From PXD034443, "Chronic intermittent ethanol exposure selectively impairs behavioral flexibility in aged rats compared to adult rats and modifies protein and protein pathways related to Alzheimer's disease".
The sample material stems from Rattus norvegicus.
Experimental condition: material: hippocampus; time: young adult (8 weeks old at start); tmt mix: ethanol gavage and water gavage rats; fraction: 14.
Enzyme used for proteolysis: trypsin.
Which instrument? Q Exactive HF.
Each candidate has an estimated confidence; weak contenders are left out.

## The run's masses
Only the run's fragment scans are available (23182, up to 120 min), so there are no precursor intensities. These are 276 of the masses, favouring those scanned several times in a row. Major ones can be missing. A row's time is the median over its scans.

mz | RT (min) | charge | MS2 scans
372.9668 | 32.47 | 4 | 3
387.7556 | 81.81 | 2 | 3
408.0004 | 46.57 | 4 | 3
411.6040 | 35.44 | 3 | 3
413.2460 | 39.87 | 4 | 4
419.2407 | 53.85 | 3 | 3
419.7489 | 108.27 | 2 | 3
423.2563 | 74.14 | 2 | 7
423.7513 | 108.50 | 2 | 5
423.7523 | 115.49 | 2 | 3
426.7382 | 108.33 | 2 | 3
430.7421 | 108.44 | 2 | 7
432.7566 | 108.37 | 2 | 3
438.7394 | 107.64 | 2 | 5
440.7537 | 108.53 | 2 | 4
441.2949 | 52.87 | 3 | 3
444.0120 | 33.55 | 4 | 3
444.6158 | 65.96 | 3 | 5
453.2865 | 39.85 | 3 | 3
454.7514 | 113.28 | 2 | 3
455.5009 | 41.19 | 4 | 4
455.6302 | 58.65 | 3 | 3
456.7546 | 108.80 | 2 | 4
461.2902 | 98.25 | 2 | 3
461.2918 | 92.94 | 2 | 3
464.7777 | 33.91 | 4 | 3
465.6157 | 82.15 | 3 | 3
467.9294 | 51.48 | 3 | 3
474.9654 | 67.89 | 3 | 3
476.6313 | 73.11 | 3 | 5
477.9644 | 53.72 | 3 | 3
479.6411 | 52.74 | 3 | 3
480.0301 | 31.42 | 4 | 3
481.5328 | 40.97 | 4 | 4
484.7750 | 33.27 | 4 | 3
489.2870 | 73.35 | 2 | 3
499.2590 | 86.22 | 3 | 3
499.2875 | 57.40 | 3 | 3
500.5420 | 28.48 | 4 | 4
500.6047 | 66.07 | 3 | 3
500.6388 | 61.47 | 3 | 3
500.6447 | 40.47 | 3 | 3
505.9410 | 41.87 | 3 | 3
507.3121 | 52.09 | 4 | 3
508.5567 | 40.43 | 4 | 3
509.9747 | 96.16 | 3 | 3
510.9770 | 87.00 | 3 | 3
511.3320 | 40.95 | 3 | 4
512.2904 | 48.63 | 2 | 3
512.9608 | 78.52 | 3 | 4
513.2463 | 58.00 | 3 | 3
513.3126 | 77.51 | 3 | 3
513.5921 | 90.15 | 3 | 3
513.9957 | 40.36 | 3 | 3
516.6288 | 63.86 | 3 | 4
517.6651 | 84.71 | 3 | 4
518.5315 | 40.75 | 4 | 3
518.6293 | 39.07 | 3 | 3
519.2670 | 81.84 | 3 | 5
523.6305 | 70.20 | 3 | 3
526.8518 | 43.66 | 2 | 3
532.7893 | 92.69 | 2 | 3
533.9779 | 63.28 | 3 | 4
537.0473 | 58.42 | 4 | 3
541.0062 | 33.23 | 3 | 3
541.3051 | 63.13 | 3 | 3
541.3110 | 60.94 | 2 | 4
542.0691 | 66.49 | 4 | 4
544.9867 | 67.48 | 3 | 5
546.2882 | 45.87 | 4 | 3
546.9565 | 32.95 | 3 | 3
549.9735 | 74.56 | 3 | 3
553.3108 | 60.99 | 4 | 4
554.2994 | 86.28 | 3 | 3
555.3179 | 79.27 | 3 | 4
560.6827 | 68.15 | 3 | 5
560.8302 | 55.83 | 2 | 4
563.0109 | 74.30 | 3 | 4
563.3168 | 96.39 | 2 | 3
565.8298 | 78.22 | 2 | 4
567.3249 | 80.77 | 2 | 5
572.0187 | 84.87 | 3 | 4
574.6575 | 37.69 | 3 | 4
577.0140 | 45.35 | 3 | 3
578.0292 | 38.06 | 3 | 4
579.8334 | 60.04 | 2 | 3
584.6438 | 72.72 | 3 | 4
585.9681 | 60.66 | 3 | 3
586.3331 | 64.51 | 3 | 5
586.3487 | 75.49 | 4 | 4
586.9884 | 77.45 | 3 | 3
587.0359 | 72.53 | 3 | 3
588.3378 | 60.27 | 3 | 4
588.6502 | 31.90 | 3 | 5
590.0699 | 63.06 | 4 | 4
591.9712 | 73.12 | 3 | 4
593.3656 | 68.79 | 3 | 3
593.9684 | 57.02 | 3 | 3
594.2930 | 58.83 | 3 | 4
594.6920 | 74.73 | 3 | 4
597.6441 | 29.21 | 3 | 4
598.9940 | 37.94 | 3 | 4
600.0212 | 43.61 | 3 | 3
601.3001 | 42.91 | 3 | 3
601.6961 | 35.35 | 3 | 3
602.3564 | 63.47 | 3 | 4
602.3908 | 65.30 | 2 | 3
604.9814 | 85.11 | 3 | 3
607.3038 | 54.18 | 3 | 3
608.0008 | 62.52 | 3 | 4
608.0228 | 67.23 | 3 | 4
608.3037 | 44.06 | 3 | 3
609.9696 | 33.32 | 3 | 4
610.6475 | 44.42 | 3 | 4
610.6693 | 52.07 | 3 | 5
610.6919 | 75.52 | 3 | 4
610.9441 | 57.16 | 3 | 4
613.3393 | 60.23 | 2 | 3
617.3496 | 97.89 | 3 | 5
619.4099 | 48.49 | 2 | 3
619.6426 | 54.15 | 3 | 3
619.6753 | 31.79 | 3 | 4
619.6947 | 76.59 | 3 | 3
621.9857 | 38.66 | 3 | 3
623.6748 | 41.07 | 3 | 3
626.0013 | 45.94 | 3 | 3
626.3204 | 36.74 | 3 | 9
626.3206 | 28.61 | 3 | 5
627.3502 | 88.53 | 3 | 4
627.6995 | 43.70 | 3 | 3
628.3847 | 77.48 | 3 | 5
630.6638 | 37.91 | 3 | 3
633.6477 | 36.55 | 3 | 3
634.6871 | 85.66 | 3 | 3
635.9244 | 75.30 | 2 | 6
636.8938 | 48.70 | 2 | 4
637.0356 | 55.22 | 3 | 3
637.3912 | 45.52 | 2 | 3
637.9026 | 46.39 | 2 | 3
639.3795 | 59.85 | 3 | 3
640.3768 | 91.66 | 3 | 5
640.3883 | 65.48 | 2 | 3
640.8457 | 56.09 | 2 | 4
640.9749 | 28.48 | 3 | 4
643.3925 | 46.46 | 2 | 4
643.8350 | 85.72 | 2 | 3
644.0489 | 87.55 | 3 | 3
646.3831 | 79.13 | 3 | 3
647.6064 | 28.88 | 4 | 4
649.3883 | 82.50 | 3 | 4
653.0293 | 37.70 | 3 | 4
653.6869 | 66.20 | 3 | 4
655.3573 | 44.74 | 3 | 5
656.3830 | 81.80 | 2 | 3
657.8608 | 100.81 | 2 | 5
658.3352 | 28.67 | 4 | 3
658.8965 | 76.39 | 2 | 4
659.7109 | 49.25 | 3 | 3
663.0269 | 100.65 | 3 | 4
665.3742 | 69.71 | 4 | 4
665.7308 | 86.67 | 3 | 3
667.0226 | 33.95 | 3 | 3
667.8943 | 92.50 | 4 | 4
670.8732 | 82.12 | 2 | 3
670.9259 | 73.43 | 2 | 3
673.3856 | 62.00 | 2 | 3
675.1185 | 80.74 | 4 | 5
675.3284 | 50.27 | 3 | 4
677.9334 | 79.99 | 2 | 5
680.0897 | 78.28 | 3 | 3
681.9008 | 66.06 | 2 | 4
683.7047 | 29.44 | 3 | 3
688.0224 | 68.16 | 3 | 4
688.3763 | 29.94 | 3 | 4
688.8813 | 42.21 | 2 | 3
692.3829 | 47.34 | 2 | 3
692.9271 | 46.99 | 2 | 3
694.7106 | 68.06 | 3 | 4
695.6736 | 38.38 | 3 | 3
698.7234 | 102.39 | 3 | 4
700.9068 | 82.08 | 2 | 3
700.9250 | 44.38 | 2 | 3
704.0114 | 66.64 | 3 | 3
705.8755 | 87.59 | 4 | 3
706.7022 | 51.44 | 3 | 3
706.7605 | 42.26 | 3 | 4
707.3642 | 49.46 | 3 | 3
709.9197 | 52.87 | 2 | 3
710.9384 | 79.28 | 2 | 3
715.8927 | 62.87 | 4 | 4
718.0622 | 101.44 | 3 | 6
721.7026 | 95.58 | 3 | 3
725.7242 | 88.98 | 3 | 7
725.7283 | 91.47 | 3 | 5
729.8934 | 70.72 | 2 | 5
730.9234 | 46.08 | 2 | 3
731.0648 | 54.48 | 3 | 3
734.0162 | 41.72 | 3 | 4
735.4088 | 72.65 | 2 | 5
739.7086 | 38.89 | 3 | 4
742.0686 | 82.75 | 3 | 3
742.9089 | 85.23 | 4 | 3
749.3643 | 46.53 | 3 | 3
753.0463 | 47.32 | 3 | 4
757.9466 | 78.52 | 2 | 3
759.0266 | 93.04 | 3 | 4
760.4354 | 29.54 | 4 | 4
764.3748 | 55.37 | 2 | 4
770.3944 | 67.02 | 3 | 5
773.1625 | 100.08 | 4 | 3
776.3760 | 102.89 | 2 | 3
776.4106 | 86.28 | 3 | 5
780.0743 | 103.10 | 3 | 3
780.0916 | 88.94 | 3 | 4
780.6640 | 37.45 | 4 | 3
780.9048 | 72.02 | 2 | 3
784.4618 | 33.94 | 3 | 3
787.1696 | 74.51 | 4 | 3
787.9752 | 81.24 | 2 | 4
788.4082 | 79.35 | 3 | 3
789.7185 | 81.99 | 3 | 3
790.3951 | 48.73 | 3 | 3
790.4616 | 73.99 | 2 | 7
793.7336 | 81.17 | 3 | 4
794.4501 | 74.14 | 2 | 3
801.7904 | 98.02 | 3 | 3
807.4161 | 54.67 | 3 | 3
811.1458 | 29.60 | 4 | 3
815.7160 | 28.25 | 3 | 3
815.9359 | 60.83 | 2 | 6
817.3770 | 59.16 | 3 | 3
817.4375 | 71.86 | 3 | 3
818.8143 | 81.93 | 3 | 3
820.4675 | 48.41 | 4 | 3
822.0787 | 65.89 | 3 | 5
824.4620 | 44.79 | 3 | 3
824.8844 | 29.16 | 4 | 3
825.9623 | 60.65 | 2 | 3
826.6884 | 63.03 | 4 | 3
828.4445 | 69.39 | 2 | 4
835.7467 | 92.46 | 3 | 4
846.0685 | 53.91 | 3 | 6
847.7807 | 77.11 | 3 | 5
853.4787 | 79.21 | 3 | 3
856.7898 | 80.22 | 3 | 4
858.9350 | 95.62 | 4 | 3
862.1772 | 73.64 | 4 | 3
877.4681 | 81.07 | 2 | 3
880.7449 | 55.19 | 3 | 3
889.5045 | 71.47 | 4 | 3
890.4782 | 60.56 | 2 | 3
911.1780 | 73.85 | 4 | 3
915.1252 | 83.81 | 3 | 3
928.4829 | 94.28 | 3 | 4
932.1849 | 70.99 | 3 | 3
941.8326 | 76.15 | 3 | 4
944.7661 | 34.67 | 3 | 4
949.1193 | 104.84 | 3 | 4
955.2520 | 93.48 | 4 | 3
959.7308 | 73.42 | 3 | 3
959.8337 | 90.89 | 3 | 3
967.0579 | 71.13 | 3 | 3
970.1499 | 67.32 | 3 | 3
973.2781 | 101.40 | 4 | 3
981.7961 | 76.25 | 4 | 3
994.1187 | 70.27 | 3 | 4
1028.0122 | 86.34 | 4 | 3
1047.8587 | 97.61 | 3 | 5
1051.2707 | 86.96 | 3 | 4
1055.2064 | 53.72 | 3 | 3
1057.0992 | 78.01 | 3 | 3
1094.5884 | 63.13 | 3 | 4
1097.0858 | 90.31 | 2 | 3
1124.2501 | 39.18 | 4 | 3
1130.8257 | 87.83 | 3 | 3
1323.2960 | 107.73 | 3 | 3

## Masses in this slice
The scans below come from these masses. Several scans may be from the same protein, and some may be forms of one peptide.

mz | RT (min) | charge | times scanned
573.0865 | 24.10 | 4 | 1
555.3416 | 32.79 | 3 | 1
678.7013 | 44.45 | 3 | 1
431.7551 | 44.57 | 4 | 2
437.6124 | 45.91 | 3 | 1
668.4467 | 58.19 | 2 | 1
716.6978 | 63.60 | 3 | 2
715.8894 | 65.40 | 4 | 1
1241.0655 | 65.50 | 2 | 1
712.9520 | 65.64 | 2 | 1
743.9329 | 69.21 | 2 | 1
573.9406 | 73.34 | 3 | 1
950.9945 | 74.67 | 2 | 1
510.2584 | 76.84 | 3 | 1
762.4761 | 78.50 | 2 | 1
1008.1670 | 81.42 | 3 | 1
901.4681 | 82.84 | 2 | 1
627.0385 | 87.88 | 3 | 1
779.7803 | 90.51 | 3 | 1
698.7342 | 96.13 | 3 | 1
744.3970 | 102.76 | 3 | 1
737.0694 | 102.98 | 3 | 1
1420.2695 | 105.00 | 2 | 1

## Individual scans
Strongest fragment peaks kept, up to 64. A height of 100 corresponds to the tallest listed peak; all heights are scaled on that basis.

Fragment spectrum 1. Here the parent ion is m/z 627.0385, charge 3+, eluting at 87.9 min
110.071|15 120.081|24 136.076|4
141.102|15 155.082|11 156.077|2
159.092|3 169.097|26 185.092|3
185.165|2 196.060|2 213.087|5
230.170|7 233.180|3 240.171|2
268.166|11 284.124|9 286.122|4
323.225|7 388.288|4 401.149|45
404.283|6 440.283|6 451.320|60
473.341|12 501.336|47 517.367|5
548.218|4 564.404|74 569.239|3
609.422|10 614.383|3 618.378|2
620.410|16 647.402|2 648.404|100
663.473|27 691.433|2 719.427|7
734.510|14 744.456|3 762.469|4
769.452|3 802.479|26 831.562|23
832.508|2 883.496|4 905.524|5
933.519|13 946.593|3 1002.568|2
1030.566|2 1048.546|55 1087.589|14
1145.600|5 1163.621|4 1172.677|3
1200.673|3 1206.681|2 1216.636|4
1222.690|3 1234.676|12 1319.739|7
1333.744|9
What each peak is: 120.081 immonium F | 141.102 PA-CO internal | 155.082 PG internal | 169.097 PA internal | 185.092 DP-CO internal | 213.087 DP internal | 268.166 PAV internal | 284.124 DPA internal | 286.122 PGM internal | 401.149 PGMD internal | 451.320 y1 | 473.341 a2 | 501.336 b2 | 564.404 y2 | 569.239 PGMDPA internal | 620.410 a3 | 648.404 b3 | 663.473 y3 | 734.510 y4 | 802.479 b5 | 831.562 y5 | 905.524 a6 | 933.519 b6 | 946.593 y6 | 1048.546 b7 | 1145.600 b8 | 1216.636 b9
Suggested sequence: (+304.21)-PVFPGMDPAVLK(+304.21) [0.99]

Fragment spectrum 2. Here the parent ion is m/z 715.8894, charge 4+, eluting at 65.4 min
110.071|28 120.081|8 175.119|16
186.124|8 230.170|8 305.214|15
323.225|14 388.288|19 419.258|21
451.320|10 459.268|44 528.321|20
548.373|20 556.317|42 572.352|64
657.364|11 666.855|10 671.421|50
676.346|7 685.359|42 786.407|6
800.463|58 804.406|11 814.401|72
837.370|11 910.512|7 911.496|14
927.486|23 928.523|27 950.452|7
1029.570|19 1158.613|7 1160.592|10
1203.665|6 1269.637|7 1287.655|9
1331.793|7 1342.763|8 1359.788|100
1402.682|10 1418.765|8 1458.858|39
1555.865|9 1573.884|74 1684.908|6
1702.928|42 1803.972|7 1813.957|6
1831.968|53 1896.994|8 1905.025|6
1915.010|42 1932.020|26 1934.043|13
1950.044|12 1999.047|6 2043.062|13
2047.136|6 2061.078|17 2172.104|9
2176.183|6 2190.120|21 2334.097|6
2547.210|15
What each peak is: 110.071 immonium H | 175.119 y1 | 305.214 tag ion | 419.258 b1 | 459.268 y4 | 528.321 a2 | 556.317 b2 | 572.352 y5 | 657.364 a3 | 671.421 y6 | 685.359 b3 | 786.407 a4 | 800.463 y7 | 814.401 b4 | 910.512 y8-H2O | 911.496 y8-NH3 | 927.486 b5 | 928.523 y8 | 1029.570 y9 | 1158.613 y10 | 1269.637 y11-H2O | 1287.655 y11 | 1331.793 a6 | 1342.763 b6-NH3 | 1359.788 b6 | 1402.682 y12 | 1458.858 b7 | 1555.865 b8-H2O | 1573.884 b8 | 1684.908 b9-H2O | 1702.928 b9 | 1803.972 a10 | 1813.957 b10-H2O | 1831.968 b10 | 1915.010 b11-H2O | 1934.043 y14 | 2043.062 b12-H2O | 2047.136 y15 | 2061.078 b12 | 2172.104 b13-H2O | 2176.183 y16 | 2190.120 b13
Suggested sequence: (+304.21)-NHEELK(+304.21)VDEETQEVLGNLR [0.99]

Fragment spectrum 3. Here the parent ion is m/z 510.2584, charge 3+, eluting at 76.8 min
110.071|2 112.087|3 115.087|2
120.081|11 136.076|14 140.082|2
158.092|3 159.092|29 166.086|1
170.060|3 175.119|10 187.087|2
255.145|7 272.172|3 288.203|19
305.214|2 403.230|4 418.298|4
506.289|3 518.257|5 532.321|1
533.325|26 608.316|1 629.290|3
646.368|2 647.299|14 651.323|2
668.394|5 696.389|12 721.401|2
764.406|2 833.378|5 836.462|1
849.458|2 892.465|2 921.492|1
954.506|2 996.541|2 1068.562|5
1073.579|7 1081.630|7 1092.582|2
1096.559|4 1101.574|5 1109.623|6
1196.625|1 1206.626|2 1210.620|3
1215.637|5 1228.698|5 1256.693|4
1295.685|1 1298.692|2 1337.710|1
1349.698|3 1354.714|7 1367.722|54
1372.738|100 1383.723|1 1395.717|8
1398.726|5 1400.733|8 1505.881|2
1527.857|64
What each peak is: 112.087 immonium R-NH3 | 136.076 immonium Y | 158.092 y1-NH3 | 159.092 immonium W | 175.119 y1 | 288.203 y2 | 305.214 tag ion | 403.230 y3 | 418.298 b1 | 518.257 y4 | 533.325 b2 | 629.290 y5-H2O | 647.299 y5 | 668.394 a3 | 696.389 b3 | 833.378 y6
Suggested sequence: (+304.21)-LDYWEDDLR [0.99]

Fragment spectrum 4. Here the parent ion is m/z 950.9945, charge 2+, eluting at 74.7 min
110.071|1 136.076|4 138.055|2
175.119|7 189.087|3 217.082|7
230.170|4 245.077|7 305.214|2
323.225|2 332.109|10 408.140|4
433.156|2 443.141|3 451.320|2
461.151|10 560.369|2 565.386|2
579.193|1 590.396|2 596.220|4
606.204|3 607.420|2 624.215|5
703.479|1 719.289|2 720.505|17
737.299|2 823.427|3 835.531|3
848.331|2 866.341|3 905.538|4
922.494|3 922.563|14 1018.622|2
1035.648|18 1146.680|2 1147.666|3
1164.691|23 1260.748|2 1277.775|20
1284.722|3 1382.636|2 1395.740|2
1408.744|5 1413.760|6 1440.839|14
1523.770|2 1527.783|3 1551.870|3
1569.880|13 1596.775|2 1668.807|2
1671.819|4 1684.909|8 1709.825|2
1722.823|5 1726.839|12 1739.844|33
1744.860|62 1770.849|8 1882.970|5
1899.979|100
What each peak is: no assignments
Suggested sequence: unidentified

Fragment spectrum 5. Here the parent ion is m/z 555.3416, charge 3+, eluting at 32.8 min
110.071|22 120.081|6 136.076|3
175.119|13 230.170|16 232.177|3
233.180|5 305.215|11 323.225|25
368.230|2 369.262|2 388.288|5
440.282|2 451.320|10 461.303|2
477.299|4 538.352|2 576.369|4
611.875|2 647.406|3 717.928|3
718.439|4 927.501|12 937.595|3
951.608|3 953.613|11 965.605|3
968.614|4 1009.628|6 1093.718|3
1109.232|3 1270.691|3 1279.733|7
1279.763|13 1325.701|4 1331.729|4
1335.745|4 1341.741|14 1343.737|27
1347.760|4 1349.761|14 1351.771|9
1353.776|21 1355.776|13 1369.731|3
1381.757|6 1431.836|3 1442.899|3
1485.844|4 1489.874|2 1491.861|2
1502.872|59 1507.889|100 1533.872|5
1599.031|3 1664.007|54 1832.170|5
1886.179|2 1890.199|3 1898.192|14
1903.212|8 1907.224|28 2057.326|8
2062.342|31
What each peak is: 175.119 y1 | 305.215 tag ion | 368.230 y3-NH3 | 369.262 b1^2+ | 611.875 b8^2+ | 927.501 y11 | 1009.628 b5 | 1279.763 b9 | 1664.007 precursor
Suggested sequence: (+304.21)-K(+304.21)GGSAVGGGPLR [0.70]; alternatively none of these [0.30]

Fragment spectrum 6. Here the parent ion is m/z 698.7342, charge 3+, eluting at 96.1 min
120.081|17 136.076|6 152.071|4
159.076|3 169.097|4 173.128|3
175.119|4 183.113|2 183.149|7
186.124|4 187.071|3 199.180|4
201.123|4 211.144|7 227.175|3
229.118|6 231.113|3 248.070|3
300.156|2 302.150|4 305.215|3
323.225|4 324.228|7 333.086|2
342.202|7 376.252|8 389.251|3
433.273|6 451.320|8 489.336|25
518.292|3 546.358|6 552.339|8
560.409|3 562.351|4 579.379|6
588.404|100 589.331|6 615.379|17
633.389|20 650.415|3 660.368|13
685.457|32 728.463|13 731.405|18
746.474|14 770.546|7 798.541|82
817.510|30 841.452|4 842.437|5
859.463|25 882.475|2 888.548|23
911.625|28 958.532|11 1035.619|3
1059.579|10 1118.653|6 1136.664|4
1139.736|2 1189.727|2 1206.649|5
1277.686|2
What each peak is: 120.081 immonium F | 173.128 IS-CO internal | 175.119 y1 | 183.113 IS-H2O internal | 186.124 y3-H2O^2+ | 201.123 IS internal | 305.215 tag ion | 389.251 y3 | 433.273 b1 | 518.292 y4 | 546.358 b2 | 589.331 y5 | 615.379 b3-H2O | 633.389 b3 | 660.368 y6 | 728.463 b4-H2O | 731.405 y7 | 746.474 b4 | 817.510 b5 | 841.452 y8-H2O | 842.437 y8-NH3 | 859.463 y8 | 888.548 b6 | 958.532 y9 | 1035.619 b7 | 1059.579 y10 | 1118.653 b8-H2O | 1136.664 b8 | 1206.649 y11 | 1277.686 y12
Suggested sequence: (+304.21)-QISIAAFTVQAAAETLR [0.99]

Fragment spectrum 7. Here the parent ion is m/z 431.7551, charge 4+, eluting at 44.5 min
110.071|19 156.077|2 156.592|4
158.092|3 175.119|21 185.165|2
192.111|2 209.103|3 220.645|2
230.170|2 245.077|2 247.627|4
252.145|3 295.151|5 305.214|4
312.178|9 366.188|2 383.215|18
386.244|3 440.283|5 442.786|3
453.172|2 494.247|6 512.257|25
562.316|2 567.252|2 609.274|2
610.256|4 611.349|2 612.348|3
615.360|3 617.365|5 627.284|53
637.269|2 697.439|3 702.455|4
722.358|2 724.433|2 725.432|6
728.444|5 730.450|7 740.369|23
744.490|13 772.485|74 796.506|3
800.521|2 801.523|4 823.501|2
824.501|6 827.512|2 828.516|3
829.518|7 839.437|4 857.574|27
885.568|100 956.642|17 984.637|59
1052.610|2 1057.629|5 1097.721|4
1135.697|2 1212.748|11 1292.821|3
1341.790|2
What each peak is: 110.071 immonium H | 156.592 y2^2+ | 158.092 y1-NH3 | 175.119 y1 | 192.111 y3^2+ | 247.627 y4-H2O^2+ | 295.151 y2-NH3 | 305.214 tag ion | 312.178 y2 | 366.188 y3-NH3 | 383.215 y3 | 494.247 y8^2+ | 512.257 y4 | 1212.748 b5 | 1341.790 b6
Suggested sequence: (+304.21)-K(+304.21)RM(+15.99)TAEAHR [0.60]; alternatively none of these [0.40]

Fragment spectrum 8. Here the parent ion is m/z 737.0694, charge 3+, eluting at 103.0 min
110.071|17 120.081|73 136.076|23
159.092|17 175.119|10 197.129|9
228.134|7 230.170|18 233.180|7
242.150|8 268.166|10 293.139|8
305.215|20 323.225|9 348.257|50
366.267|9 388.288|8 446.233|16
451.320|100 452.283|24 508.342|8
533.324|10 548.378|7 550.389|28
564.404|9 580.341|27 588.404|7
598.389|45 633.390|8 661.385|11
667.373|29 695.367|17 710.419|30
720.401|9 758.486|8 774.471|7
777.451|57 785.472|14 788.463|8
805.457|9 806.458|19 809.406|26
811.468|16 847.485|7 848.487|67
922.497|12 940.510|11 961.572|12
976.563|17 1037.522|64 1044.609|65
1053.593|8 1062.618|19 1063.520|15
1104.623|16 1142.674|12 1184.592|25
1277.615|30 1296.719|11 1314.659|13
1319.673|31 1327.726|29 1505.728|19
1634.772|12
What each peak is: 120.081 immonium F | 159.092 immonium W | 305.215 tag ion | 451.320 y1 | 452.283 b1 | 580.341 b2 | 598.389 y2 | 667.373 a3 | 695.367 b3 | 809.406 b4 | 922.497 b5 | 1037.522 b6 | 1184.592 b7
Suggested sequence: (+304.21)-FQDNLDFIQWFK(+304.21) [0.99]

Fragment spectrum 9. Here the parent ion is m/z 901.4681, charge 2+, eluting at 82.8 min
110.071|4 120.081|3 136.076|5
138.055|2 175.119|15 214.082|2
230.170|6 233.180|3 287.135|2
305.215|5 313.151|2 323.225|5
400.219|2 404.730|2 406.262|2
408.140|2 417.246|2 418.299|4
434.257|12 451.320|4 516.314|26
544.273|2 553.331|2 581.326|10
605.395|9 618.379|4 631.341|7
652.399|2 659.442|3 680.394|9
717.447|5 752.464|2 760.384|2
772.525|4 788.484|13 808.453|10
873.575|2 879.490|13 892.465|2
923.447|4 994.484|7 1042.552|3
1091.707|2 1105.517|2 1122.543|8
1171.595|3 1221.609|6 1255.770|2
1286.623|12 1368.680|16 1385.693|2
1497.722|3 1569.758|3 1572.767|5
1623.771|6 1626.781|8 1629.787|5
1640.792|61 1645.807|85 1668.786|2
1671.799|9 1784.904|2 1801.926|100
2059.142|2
What each peak is: 120.081 immonium F | 136.076 immonium Y | 175.119 y1 | 287.135 y2-NH3 | 305.215 tag ion | 400.219 y3-NH3 | 406.262 a1 | 408.140 YED internal | 417.246 y3 | 434.257 b1 | 516.314 y4 | 553.331 a2 | 581.326 b2 | 631.341 y5 | 652.399 a3 | 680.394 b3 | 760.384 y6 | 808.453 b4 | 879.490 b5 | 892.465 precursor-H2O^2+ | 923.447 y7 | 994.484 y8 | 1042.552 b6 | 1105.517 y9-NH3 | 1122.543 y9 | 1171.595 b7 | 1221.609 y10 | 1286.623 b8 | 1368.680 y11 | 1385.693 b9 | 1801.926 precursor
Suggested sequence: (+304.21)-EFVQAYEDVLER [0.99]

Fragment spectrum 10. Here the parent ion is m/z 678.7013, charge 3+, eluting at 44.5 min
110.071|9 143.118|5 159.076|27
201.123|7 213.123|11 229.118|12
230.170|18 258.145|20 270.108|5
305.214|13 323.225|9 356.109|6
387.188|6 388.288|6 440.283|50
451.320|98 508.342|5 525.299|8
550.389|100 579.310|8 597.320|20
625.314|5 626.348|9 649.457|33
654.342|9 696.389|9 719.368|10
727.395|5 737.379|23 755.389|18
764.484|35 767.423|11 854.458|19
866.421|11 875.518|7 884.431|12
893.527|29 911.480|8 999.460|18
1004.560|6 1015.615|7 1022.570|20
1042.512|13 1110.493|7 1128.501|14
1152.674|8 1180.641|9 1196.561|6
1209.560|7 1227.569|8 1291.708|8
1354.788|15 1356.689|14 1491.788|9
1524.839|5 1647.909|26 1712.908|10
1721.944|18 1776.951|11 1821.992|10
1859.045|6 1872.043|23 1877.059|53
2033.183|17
What each peak is: 305.214 tag ion | 451.320 y1 | 550.389 y2 | 649.457 y3 | 764.484 y4 | 854.458 b5 | 875.518 y5-H2O | 893.527 y5 | 911.480 b6 | 1004.560 y6-H2O | 1022.570 y6 | 1180.641 y8
Suggested sequence: (+304.21)-SAVEYGTEEDVVK(+304.21) [0.99]

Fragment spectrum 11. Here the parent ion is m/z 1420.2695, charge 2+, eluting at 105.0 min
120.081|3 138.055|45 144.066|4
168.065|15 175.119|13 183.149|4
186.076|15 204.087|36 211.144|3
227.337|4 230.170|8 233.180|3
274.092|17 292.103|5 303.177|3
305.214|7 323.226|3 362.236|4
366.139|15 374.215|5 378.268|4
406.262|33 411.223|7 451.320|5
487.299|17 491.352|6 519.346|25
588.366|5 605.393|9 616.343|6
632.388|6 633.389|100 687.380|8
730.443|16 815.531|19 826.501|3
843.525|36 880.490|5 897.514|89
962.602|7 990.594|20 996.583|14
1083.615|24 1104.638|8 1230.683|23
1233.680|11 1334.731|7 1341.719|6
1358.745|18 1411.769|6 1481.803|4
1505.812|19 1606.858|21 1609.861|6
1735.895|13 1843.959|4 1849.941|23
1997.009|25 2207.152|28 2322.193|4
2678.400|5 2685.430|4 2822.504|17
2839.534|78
What each peak is: 120.081 immonium F | 175.119 y1 | 183.149 PI-CO internal | 211.144 PI internal | 303.177 y2 | 305.214 tag ion | 374.215 y3 | 378.268 a1 | 406.262 b1 | 411.223 PLAE internal | 487.299 y4 | 491.352 a2 | 519.346 b2 | 605.393 a3 | 616.343 y5 | 633.389 b3 | 687.380 y6 | 730.443 b4 | 815.531 a5 | 826.501 b5-NH3 | 843.525 b5 | 880.490 y8-NH3 | 897.514 y8 | 962.602 a6 | 990.594 b6 | 996.583 y9 | 1083.615 y10 | 1104.638 b7 | 1230.683 y11 | 1233.680 b8 | 1334.731 b9 | 1341.719 y12-NH3 | 1358.745 y12 | 1481.803 b10 | 1505.812 y13 | 1606.858 y14 | 1609.861 b11 | 1735.895 y15 | 1843.959 b13 | 1849.941 y16 | 1997.009 y17 | 2207.152 y19 | 2839.534 precursor
Suggested sequence: (+304.21)-TLNPIFNETFQFSVPLAELAQR [0.99]

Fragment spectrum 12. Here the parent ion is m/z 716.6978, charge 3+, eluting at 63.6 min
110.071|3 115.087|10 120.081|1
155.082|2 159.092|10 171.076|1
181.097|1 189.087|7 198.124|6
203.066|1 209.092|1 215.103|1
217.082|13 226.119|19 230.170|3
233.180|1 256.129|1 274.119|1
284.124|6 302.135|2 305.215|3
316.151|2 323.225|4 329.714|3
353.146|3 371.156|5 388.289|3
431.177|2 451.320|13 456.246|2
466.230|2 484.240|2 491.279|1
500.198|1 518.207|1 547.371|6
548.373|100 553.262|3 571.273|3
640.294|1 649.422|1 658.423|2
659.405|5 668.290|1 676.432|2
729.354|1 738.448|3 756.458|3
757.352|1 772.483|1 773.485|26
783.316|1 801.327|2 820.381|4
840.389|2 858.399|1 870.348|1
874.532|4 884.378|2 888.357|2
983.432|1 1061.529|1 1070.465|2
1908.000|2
What each peak is: 155.082 PG internal | 159.092 immonium W | 189.087 a2 | 198.124 PQ-CO internal | 203.066 DS internal | 215.103 VD internal | 217.082 b2 | 226.119 PQ internal | 274.119 SW internal | 284.124 PGE internal | 302.135 VDS internal | 305.215 tag ion | 316.151 b3 | 371.156 SPGE internal | 431.177 b4 | 451.320 y1 | 484.240 PGESL internal | 500.198 b5-H2O | 518.207 b5 | 548.373 y2 | 571.273 PGESLS internal | 658.423 y3-H2O | 659.405 y3-NH3 | 676.432 y3 | 756.458 y4-NH3 | 773.485 y4 | 783.316 b8-H2O | 801.327 b8 | 870.348 b9-H2O | 874.532 y5 | 888.357 b9 | 983.432 b10-H2O | 1070.465 b11-H2O
Suggested sequence: SEVDSPGESLSWTPQPK(+304.21) [0.99]

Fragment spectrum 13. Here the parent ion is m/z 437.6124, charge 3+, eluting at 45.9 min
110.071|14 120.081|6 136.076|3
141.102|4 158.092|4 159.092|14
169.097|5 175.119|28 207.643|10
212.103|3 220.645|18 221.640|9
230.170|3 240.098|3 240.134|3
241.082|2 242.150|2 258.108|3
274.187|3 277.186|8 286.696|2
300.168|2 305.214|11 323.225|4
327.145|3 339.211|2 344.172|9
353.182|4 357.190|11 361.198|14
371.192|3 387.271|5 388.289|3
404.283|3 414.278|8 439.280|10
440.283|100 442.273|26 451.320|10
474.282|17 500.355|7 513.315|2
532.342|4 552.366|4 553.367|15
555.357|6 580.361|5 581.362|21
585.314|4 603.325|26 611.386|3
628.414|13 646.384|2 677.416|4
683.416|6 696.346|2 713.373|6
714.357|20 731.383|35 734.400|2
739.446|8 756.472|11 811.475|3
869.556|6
What each peak is: 110.071 immonium H | 158.092 y1-NH3 | 175.119 y1 | 221.640 b1^2+ | 274.187 y2 | 305.214 tag ion | 387.271 y3 | 414.278 a1 | 442.273 b1 | 500.355 y4 | 555.357 b2 | 611.386 y5-NH3 | 628.414 y5 | 683.416 b3 | 739.446 y6-NH3 | 756.472 y6 | 811.475 b4 | 869.556 y7
Suggested sequence: (+304.21)-HLQQLLVR [0.99]

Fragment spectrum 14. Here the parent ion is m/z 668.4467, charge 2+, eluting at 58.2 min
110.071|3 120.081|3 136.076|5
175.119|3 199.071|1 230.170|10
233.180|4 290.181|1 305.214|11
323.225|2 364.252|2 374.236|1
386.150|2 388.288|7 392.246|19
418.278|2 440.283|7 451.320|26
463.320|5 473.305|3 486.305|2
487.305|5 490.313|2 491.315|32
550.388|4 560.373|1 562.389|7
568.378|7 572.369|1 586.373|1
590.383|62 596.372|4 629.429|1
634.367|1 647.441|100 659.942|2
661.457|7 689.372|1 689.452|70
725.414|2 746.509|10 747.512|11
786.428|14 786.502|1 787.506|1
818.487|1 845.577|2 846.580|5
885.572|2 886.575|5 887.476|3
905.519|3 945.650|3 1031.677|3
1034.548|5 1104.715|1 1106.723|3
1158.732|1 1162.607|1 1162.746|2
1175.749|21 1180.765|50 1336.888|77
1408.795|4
What each peak is: 305.214 tag ion | 364.252 a1 | 392.246 b1 | 451.320 y1 | 463.320 a2 | 473.305 b2-H2O | 491.315 b2 | 550.388 y2 | 562.389 a3 | 572.369 b3-H2O | 590.383 b3 | 629.429 y3-H2O | 647.441 y3 | 661.457 a4 | 689.452 b4 | 746.509 y4 | 786.502 b5 | 845.577 y5 | 885.572 b6
Suggested sequence: (+304.21)-SVVVPVK(+304.21) [0.99]

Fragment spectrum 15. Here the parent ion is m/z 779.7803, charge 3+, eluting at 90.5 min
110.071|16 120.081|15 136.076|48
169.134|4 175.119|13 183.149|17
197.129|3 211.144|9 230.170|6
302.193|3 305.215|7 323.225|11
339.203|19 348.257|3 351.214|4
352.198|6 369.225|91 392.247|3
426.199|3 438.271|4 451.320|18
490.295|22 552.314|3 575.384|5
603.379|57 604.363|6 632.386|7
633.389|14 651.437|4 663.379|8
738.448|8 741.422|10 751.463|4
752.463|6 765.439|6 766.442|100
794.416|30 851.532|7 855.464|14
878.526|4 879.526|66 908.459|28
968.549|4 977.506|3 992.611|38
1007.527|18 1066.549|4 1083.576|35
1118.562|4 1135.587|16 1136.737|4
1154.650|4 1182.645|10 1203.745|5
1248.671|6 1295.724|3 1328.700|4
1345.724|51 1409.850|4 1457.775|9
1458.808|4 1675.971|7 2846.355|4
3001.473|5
What each peak is: 136.076 immonium Y | 169.134 PV-CO internal | 175.119 y1 | 183.149 LP-CO internal | 197.129 PV internal | 211.144 LP internal | 305.215 tag ion | 339.203 PIQ internal | 351.214 y3-H2O | 352.198 y3-NH3 | 369.225 y3 | 426.199 PVND internal | 438.271 PIQV internal | 490.295 b2 | 552.314 PIQVN internal | 575.384 a3 | 603.379 b3 | 738.448 a4 | 766.442 b4 | 794.416 y7 | 851.532 a5 | 879.526 b5 | 908.459 y8 | 992.611 b6 | 1007.527 y9 | 1118.562 y10-NH3 | 1135.587 y10 | 1248.671 y11 | 1328.700 y12-NH3 | 1345.724 y12 | 1458.808 y13
Suggested sequence: (+304.21)-GQIYILPIQVNPVNDPPR [0.99]

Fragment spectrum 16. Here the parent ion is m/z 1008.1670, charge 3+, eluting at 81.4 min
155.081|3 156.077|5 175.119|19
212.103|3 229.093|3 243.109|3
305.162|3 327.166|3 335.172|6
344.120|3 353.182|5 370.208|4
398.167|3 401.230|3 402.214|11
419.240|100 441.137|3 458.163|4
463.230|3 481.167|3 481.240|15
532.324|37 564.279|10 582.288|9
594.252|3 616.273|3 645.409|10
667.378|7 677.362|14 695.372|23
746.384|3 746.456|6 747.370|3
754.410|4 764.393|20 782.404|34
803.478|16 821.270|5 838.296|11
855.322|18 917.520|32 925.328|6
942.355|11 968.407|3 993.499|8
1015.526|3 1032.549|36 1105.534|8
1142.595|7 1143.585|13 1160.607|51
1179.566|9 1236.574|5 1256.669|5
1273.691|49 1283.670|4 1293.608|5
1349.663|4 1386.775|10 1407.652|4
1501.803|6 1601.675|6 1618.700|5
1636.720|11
What each peak is: 155.081 b2 | 175.119 y1 | 212.103 PN internal | 229.093 NN internal | 305.162 y2-NH3 | 327.166 PTQ internal | 335.172 b4-H2O | 344.120 NND internal | 353.182 b4 | 398.167 PNGE internal | 401.230 y3-H2O | 402.214 y3-NH3 | 419.240 y3 | 458.163 NNND internal | 463.230 b5-H2O | 481.240 b5 | 532.324 y4 | 564.279 b6-H2O | 582.288 b6 | 645.409 y5 | 667.378 a7 | 677.362 b7-H2O | 695.372 b7 | 746.456 y6 | 754.410 a8 | 764.393 b8-H2O | 782.404 b8 | 803.478 y7 | 917.520 y8 | 993.499 b10 | 1015.526 y9-NH3 | 1032.549 y9 | 1142.595 y10-H2O | 1143.585 y10-NH3 | 1160.607 y10 | 1179.566 b12 | 1256.669 y11-NH3 | 1273.691 y11 | 1293.608 b13 | 1386.775 y12 | 1407.652 b14 | 1501.803 y13 | 1618.700 b16-H2O | 1636.720 b16
Suggested sequence: PGPTQTLSPNGENNNDIIQDNGTIIPFR [0.99]

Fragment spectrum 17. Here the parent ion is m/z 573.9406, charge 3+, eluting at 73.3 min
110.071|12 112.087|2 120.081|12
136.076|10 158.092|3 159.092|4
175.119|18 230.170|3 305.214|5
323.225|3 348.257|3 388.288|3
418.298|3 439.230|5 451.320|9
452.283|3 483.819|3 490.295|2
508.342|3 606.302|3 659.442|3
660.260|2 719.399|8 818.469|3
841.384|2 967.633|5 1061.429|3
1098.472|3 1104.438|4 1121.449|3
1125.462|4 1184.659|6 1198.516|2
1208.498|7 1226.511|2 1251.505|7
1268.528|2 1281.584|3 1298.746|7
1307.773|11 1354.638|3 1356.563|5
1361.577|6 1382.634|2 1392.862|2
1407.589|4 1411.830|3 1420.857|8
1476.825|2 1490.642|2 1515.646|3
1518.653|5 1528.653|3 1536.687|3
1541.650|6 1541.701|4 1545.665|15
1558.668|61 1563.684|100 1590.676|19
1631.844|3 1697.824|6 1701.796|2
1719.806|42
What each peak is: 112.087 immonium R-NH3 | 120.081 immonium F | 136.076 immonium Y | 158.092 y1-NH3 | 159.092 immonium W | 175.119 y1 | 305.214 tag ion | 439.230 y3 | 452.283 b1 | 660.260 y5-NH3 | 1104.438 y9-NH3 | 1251.505 y10-NH3 | 1268.528 y10 | 1281.584 b8 | 1354.638 a9 | 1382.634 b9 | 1719.806 precursor
Suggested sequence: (+304.21)-FFGNSWSETYR, carrying a sodium ion in place of a proton (+21.982 Da) at an undetermined site [0.50]; alternatively none of these [0.50]

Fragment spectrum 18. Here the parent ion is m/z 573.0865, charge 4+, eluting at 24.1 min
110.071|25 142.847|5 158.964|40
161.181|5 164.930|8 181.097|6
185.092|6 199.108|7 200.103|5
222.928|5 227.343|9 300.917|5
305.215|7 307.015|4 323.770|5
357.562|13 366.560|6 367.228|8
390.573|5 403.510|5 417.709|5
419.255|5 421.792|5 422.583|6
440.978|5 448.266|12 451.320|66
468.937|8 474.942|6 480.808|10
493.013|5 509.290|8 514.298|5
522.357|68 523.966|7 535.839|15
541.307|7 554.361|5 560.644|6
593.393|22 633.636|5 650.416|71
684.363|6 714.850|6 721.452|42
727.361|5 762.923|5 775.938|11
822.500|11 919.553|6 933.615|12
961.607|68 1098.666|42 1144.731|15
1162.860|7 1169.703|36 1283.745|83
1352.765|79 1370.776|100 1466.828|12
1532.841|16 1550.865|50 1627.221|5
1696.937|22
What each peak is: 110.071 immonium H | 181.097 PT-H2O internal | 185.092 SP internal | 199.108 PT internal | 200.103 AGA internal | 305.215 tag ion | 390.573 b5^3+ | 451.320 y1 | 522.357 y2 | 593.393 y3 | 650.416 y4 | 721.452 y5 | 775.938 b9-H2O^2+ | 822.500 y6 | 919.553 y7 | 933.615 a3 | 961.607 b3 | 1098.666 b4 | 1169.703 b5 | 1283.745 b6 | 1352.765 b7-H2O | 1370.776 b7 | 1550.865 b9-H2O | 1696.937 b11
Suggested sequence: (+304.21)-K(+304.21)SHHANSPTAGAAK(+304.21) [0.99]

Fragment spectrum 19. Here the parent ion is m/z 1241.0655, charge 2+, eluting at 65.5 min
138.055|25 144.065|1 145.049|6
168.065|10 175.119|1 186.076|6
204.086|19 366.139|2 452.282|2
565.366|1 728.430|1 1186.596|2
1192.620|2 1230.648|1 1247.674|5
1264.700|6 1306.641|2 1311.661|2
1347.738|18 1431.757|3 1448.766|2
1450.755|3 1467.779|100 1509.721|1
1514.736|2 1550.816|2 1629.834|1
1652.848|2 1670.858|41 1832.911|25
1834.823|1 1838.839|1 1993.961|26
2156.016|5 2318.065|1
What each peak is: 138.055 ox HexNAc fragment | 144.065 ox HexNAc fragment | 168.065 ox HexNAc-2H2O | 175.119 y1 | 186.076 ox HexNAc-H2O | 204.086 ox HexNAc | 366.139 ox HexHexNAc | 452.282 b1 | 565.366 b2 | 728.430 b3 | 1264.700 Y0 | 1467.779 Y1 | 1670.858 Y2 | 1832.911 Y3
Suggested sequence: (+304.21)-FLYN(+1216.42)FTR [0.90]

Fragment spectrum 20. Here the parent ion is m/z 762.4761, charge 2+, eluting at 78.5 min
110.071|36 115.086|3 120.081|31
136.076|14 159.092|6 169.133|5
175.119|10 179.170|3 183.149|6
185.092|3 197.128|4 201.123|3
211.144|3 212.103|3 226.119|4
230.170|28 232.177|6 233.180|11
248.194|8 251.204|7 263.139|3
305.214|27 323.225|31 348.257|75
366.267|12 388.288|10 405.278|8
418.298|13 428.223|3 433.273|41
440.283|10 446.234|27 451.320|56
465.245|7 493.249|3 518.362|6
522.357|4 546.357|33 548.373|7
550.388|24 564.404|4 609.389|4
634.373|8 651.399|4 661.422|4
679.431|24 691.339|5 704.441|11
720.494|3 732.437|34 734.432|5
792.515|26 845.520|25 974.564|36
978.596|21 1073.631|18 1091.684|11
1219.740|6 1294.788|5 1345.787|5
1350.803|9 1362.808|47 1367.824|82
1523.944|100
What each peak is: 159.092 immonium W | 305.214 tag ion | 405.278 a1 | 433.273 b1 | 451.320 y1 | 518.362 a2 | 546.357 b2 | 550.388 y2 | 661.422 y3-H2O | 679.431 y3 | 704.441 a3 | 732.437 b3 | 792.515 y4 | 845.520 b4 | 974.564 b5 | 978.596 y5 | 1073.631 b6 | 1091.684 y6 | 1523.944 precursor
Suggested sequence: (+304.21)-QLWLEVK(+304.21) [0.99]

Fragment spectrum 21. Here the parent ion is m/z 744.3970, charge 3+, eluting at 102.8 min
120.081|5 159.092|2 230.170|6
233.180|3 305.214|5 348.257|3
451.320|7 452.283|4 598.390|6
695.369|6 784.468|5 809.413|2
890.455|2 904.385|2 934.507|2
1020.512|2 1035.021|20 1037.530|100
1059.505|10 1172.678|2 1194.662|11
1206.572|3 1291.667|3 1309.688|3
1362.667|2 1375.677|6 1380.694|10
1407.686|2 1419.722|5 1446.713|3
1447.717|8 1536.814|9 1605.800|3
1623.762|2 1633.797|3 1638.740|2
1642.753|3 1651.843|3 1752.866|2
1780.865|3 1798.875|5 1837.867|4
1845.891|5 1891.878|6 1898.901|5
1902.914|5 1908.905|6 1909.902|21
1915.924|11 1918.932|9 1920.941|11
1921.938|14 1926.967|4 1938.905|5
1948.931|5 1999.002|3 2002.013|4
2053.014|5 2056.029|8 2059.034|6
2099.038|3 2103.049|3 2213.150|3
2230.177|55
Compared with scan 8, this peptide measures about 21.98 Da heavier. Shared peaks include scan 8's b1, b3, b4, y1 and y2. Moved by the same mass: scan 8's b6 to 1059.505, b7 to 1206.572.
What each peak is: 120.081 immonium F | 159.092 immonium W | 305.214 tag ion | 451.320 y1 | 452.283 b1 | 598.390 y2 | 695.369 b3 | 784.468 y3 | 809.413 b4 | 890.455 y11^2+ | 1059.505 b6 | 1172.678 y6 | 1206.572 b7 | 1291.667 y7-H2O | 1309.688 y7 | 1419.722 a9 | 1447.717 b9 | 1536.814 y9 | 1605.800 a10 | 1633.797 b10 | 1651.843 y10 | 1752.866 a11 | 1780.865 b11
Suggested sequence: (+304.21)-FQDNLDFIQWFK(+304.21) and a sodium ion in place of a proton (+21.982 Da), position not fixed by the fragments [0.90]

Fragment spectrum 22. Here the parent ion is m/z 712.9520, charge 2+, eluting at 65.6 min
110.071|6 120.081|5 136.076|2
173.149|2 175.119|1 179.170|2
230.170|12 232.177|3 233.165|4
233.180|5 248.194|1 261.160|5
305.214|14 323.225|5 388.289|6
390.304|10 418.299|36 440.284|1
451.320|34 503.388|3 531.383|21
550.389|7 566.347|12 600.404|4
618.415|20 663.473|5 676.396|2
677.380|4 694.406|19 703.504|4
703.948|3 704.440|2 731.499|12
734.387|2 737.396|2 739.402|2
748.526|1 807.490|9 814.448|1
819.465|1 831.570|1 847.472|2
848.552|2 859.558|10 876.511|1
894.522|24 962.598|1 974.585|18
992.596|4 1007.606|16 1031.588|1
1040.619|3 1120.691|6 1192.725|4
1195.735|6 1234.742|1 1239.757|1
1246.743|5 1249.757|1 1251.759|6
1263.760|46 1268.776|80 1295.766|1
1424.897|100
What each peak is: 305.214 tag ion | 390.304 a1 | 418.299 b1 | 451.320 y1 | 503.388 a2 | 531.383 b2 | 566.347 y2 | 600.404 b3-H2O | 618.415 b3 | 676.396 y3-H2O | 677.380 y3-NH3 | 694.406 y3 | 703.504 a4 | 703.948 precursor-H2O^2+ | 704.440 precursor-NH3^2+ | 731.499 b4 | 807.490 y4 | 859.558 b5 | 876.511 y5-H2O | 894.522 y5 | 974.585 b6 | 1007.606 y6 | 1424.897 precursor
Suggested sequence: (+304.21)-LISIQDK(+304.21) [0.99]

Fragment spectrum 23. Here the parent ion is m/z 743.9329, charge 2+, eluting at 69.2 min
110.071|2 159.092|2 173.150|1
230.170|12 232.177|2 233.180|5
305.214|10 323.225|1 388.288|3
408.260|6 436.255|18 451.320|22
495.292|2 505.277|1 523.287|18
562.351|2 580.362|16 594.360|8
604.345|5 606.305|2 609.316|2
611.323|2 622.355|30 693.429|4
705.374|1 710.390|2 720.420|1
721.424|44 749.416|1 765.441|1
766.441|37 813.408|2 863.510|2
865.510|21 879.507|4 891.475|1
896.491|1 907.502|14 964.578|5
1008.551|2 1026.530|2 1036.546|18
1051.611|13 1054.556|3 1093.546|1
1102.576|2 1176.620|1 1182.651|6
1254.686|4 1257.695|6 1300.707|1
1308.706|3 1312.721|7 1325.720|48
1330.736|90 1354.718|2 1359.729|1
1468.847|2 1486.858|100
What each peak is: 159.092 immonium W | 305.214 tag ion | 408.260 a1 | 436.255 b1 | 451.320 y1 | 495.292 a2 | 505.277 b2-H2O | 523.287 b2 | 562.351 y2-H2O | 580.362 y2 | 594.360 a3 | 604.345 b3-H2O | 622.355 b3 | 693.429 a4 | 721.424 b4 | 749.416 y3-NH3 | 766.441 y3 | 865.510 y4 | 879.507 a5 | 907.502 b5 | 964.578 y5 | 1008.551 a6 | 1036.546 b6 | 1051.611 y6 | 1486.858 precursor
Suggested sequence: (+304.21)-MSVVWEK(+304.21) [0.99]

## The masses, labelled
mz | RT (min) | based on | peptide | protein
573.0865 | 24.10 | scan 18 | (+304.21)-K(+304.21)SHHANSPTAGAAK(+304.21) | Mapre2
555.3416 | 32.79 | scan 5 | (+304.21)-K(+304.21)GGSAVGGGPLR (uncertain) | Syt3, if the peptide is right
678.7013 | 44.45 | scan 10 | (+304.21)-SAVEYGTEEDVVK(+304.21) | Nbea
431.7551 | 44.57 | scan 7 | (+304.21)-K(+304.21)RM(+15.99)TAEAHR (uncertain) | -
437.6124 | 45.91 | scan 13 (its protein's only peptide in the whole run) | (+304.21)-HLQQLLVR | Szt2 (rests on one peptide)
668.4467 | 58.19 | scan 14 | (+304.21)-SVVVPVK(+304.21) | Nbea
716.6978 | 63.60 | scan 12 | SEVDSPGESLSWTPQPK(+304.21) | KIAA1671 homolog (A0A8I6AS67)
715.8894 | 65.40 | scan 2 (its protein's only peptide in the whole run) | (+304.21)-NHEELK(+304.21)VDEETQEVLGNLR | Sdf4 (rests on one peptide)
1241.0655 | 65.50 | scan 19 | (+304.21)-FLYN(+1216.42)FTR | Folh1
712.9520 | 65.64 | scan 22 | (+304.21)-LISIQDK(+304.21) | Cntnap4
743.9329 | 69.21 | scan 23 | (+304.21)-MSVVWEK(+304.21) | Dpysl4
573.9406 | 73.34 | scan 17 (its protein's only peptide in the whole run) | (+304.21)-FFGNSWSETYR, carrying a sodium ion in place of a proton (+21.982 Da) at an undetermined site (uncertain) | Akr7a2, if the peptide is right (rests on one peptide)
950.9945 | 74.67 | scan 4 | unlabelled | -
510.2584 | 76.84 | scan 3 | (+304.21)-LDYWEDDLR | Nbea
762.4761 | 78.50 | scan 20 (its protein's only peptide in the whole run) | (+304.21)-QLWLEVK(+304.21) | Bltp2 (rests on one peptide)
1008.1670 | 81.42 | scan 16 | PGPTQTLSPNGENNNDIIQDNGTIIPFR | Mapre2
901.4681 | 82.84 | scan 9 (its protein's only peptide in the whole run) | (+304.21)-EFVQAYEDVLER | Macf1 (rests on one peptide)
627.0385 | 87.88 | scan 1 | (+304.21)-PVFPGMDPAVLK(+304.21) | KIAA1671 homolog (A0A8I6AS67)
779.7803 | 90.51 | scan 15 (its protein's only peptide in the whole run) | (+304.21)-GQIYILPIQVNPVNDPPR | Cspg4 (rests on one peptide)
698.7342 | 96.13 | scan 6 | (+304.21)-QISIAAFTVQAAAETLR | Folh1
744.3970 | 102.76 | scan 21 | (+304.21)-FQDNLDFIQWFK(+304.21) plus a sodium ion in place of a proton (+21.982 Da), site not determined | Mapre2
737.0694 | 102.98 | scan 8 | (+304.21)-FQDNLDFIQWFK(+304.21) | Mapre2
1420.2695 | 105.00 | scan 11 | (+304.21)-TLNPIFNETFQFSVPLAELAQR | Syt3

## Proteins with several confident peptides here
- Scans 1 and 12: 2 peptides of KIAA1671 homolog (Kiaa1671, A0A8I6AS67). These scans cover residues 302-313 and 320-336 of its 386 residues.
- Scans 3, 10 and 14: 3 peptides of Neurobeachin (Nbea, A0A8I6AP41). These scans cover residues 1779-1785, 2057-2065 and 2086-2098 of its 2956 residues.
- Scans 6 and 19: 2 peptides of Glutamate carboxypeptidase 2 (Folh1, P70627). These scans cover residues 75-81 and 733-749 of its 752 residues.
- Scans 8, 16, 18 and 21: 3 peptides of Microtubule-associated protein RP/EB family member 2 (Mapre2, Q3B8Q0). These scans cover residues 2-29, 143-154 and 193-206 of its 326 residues.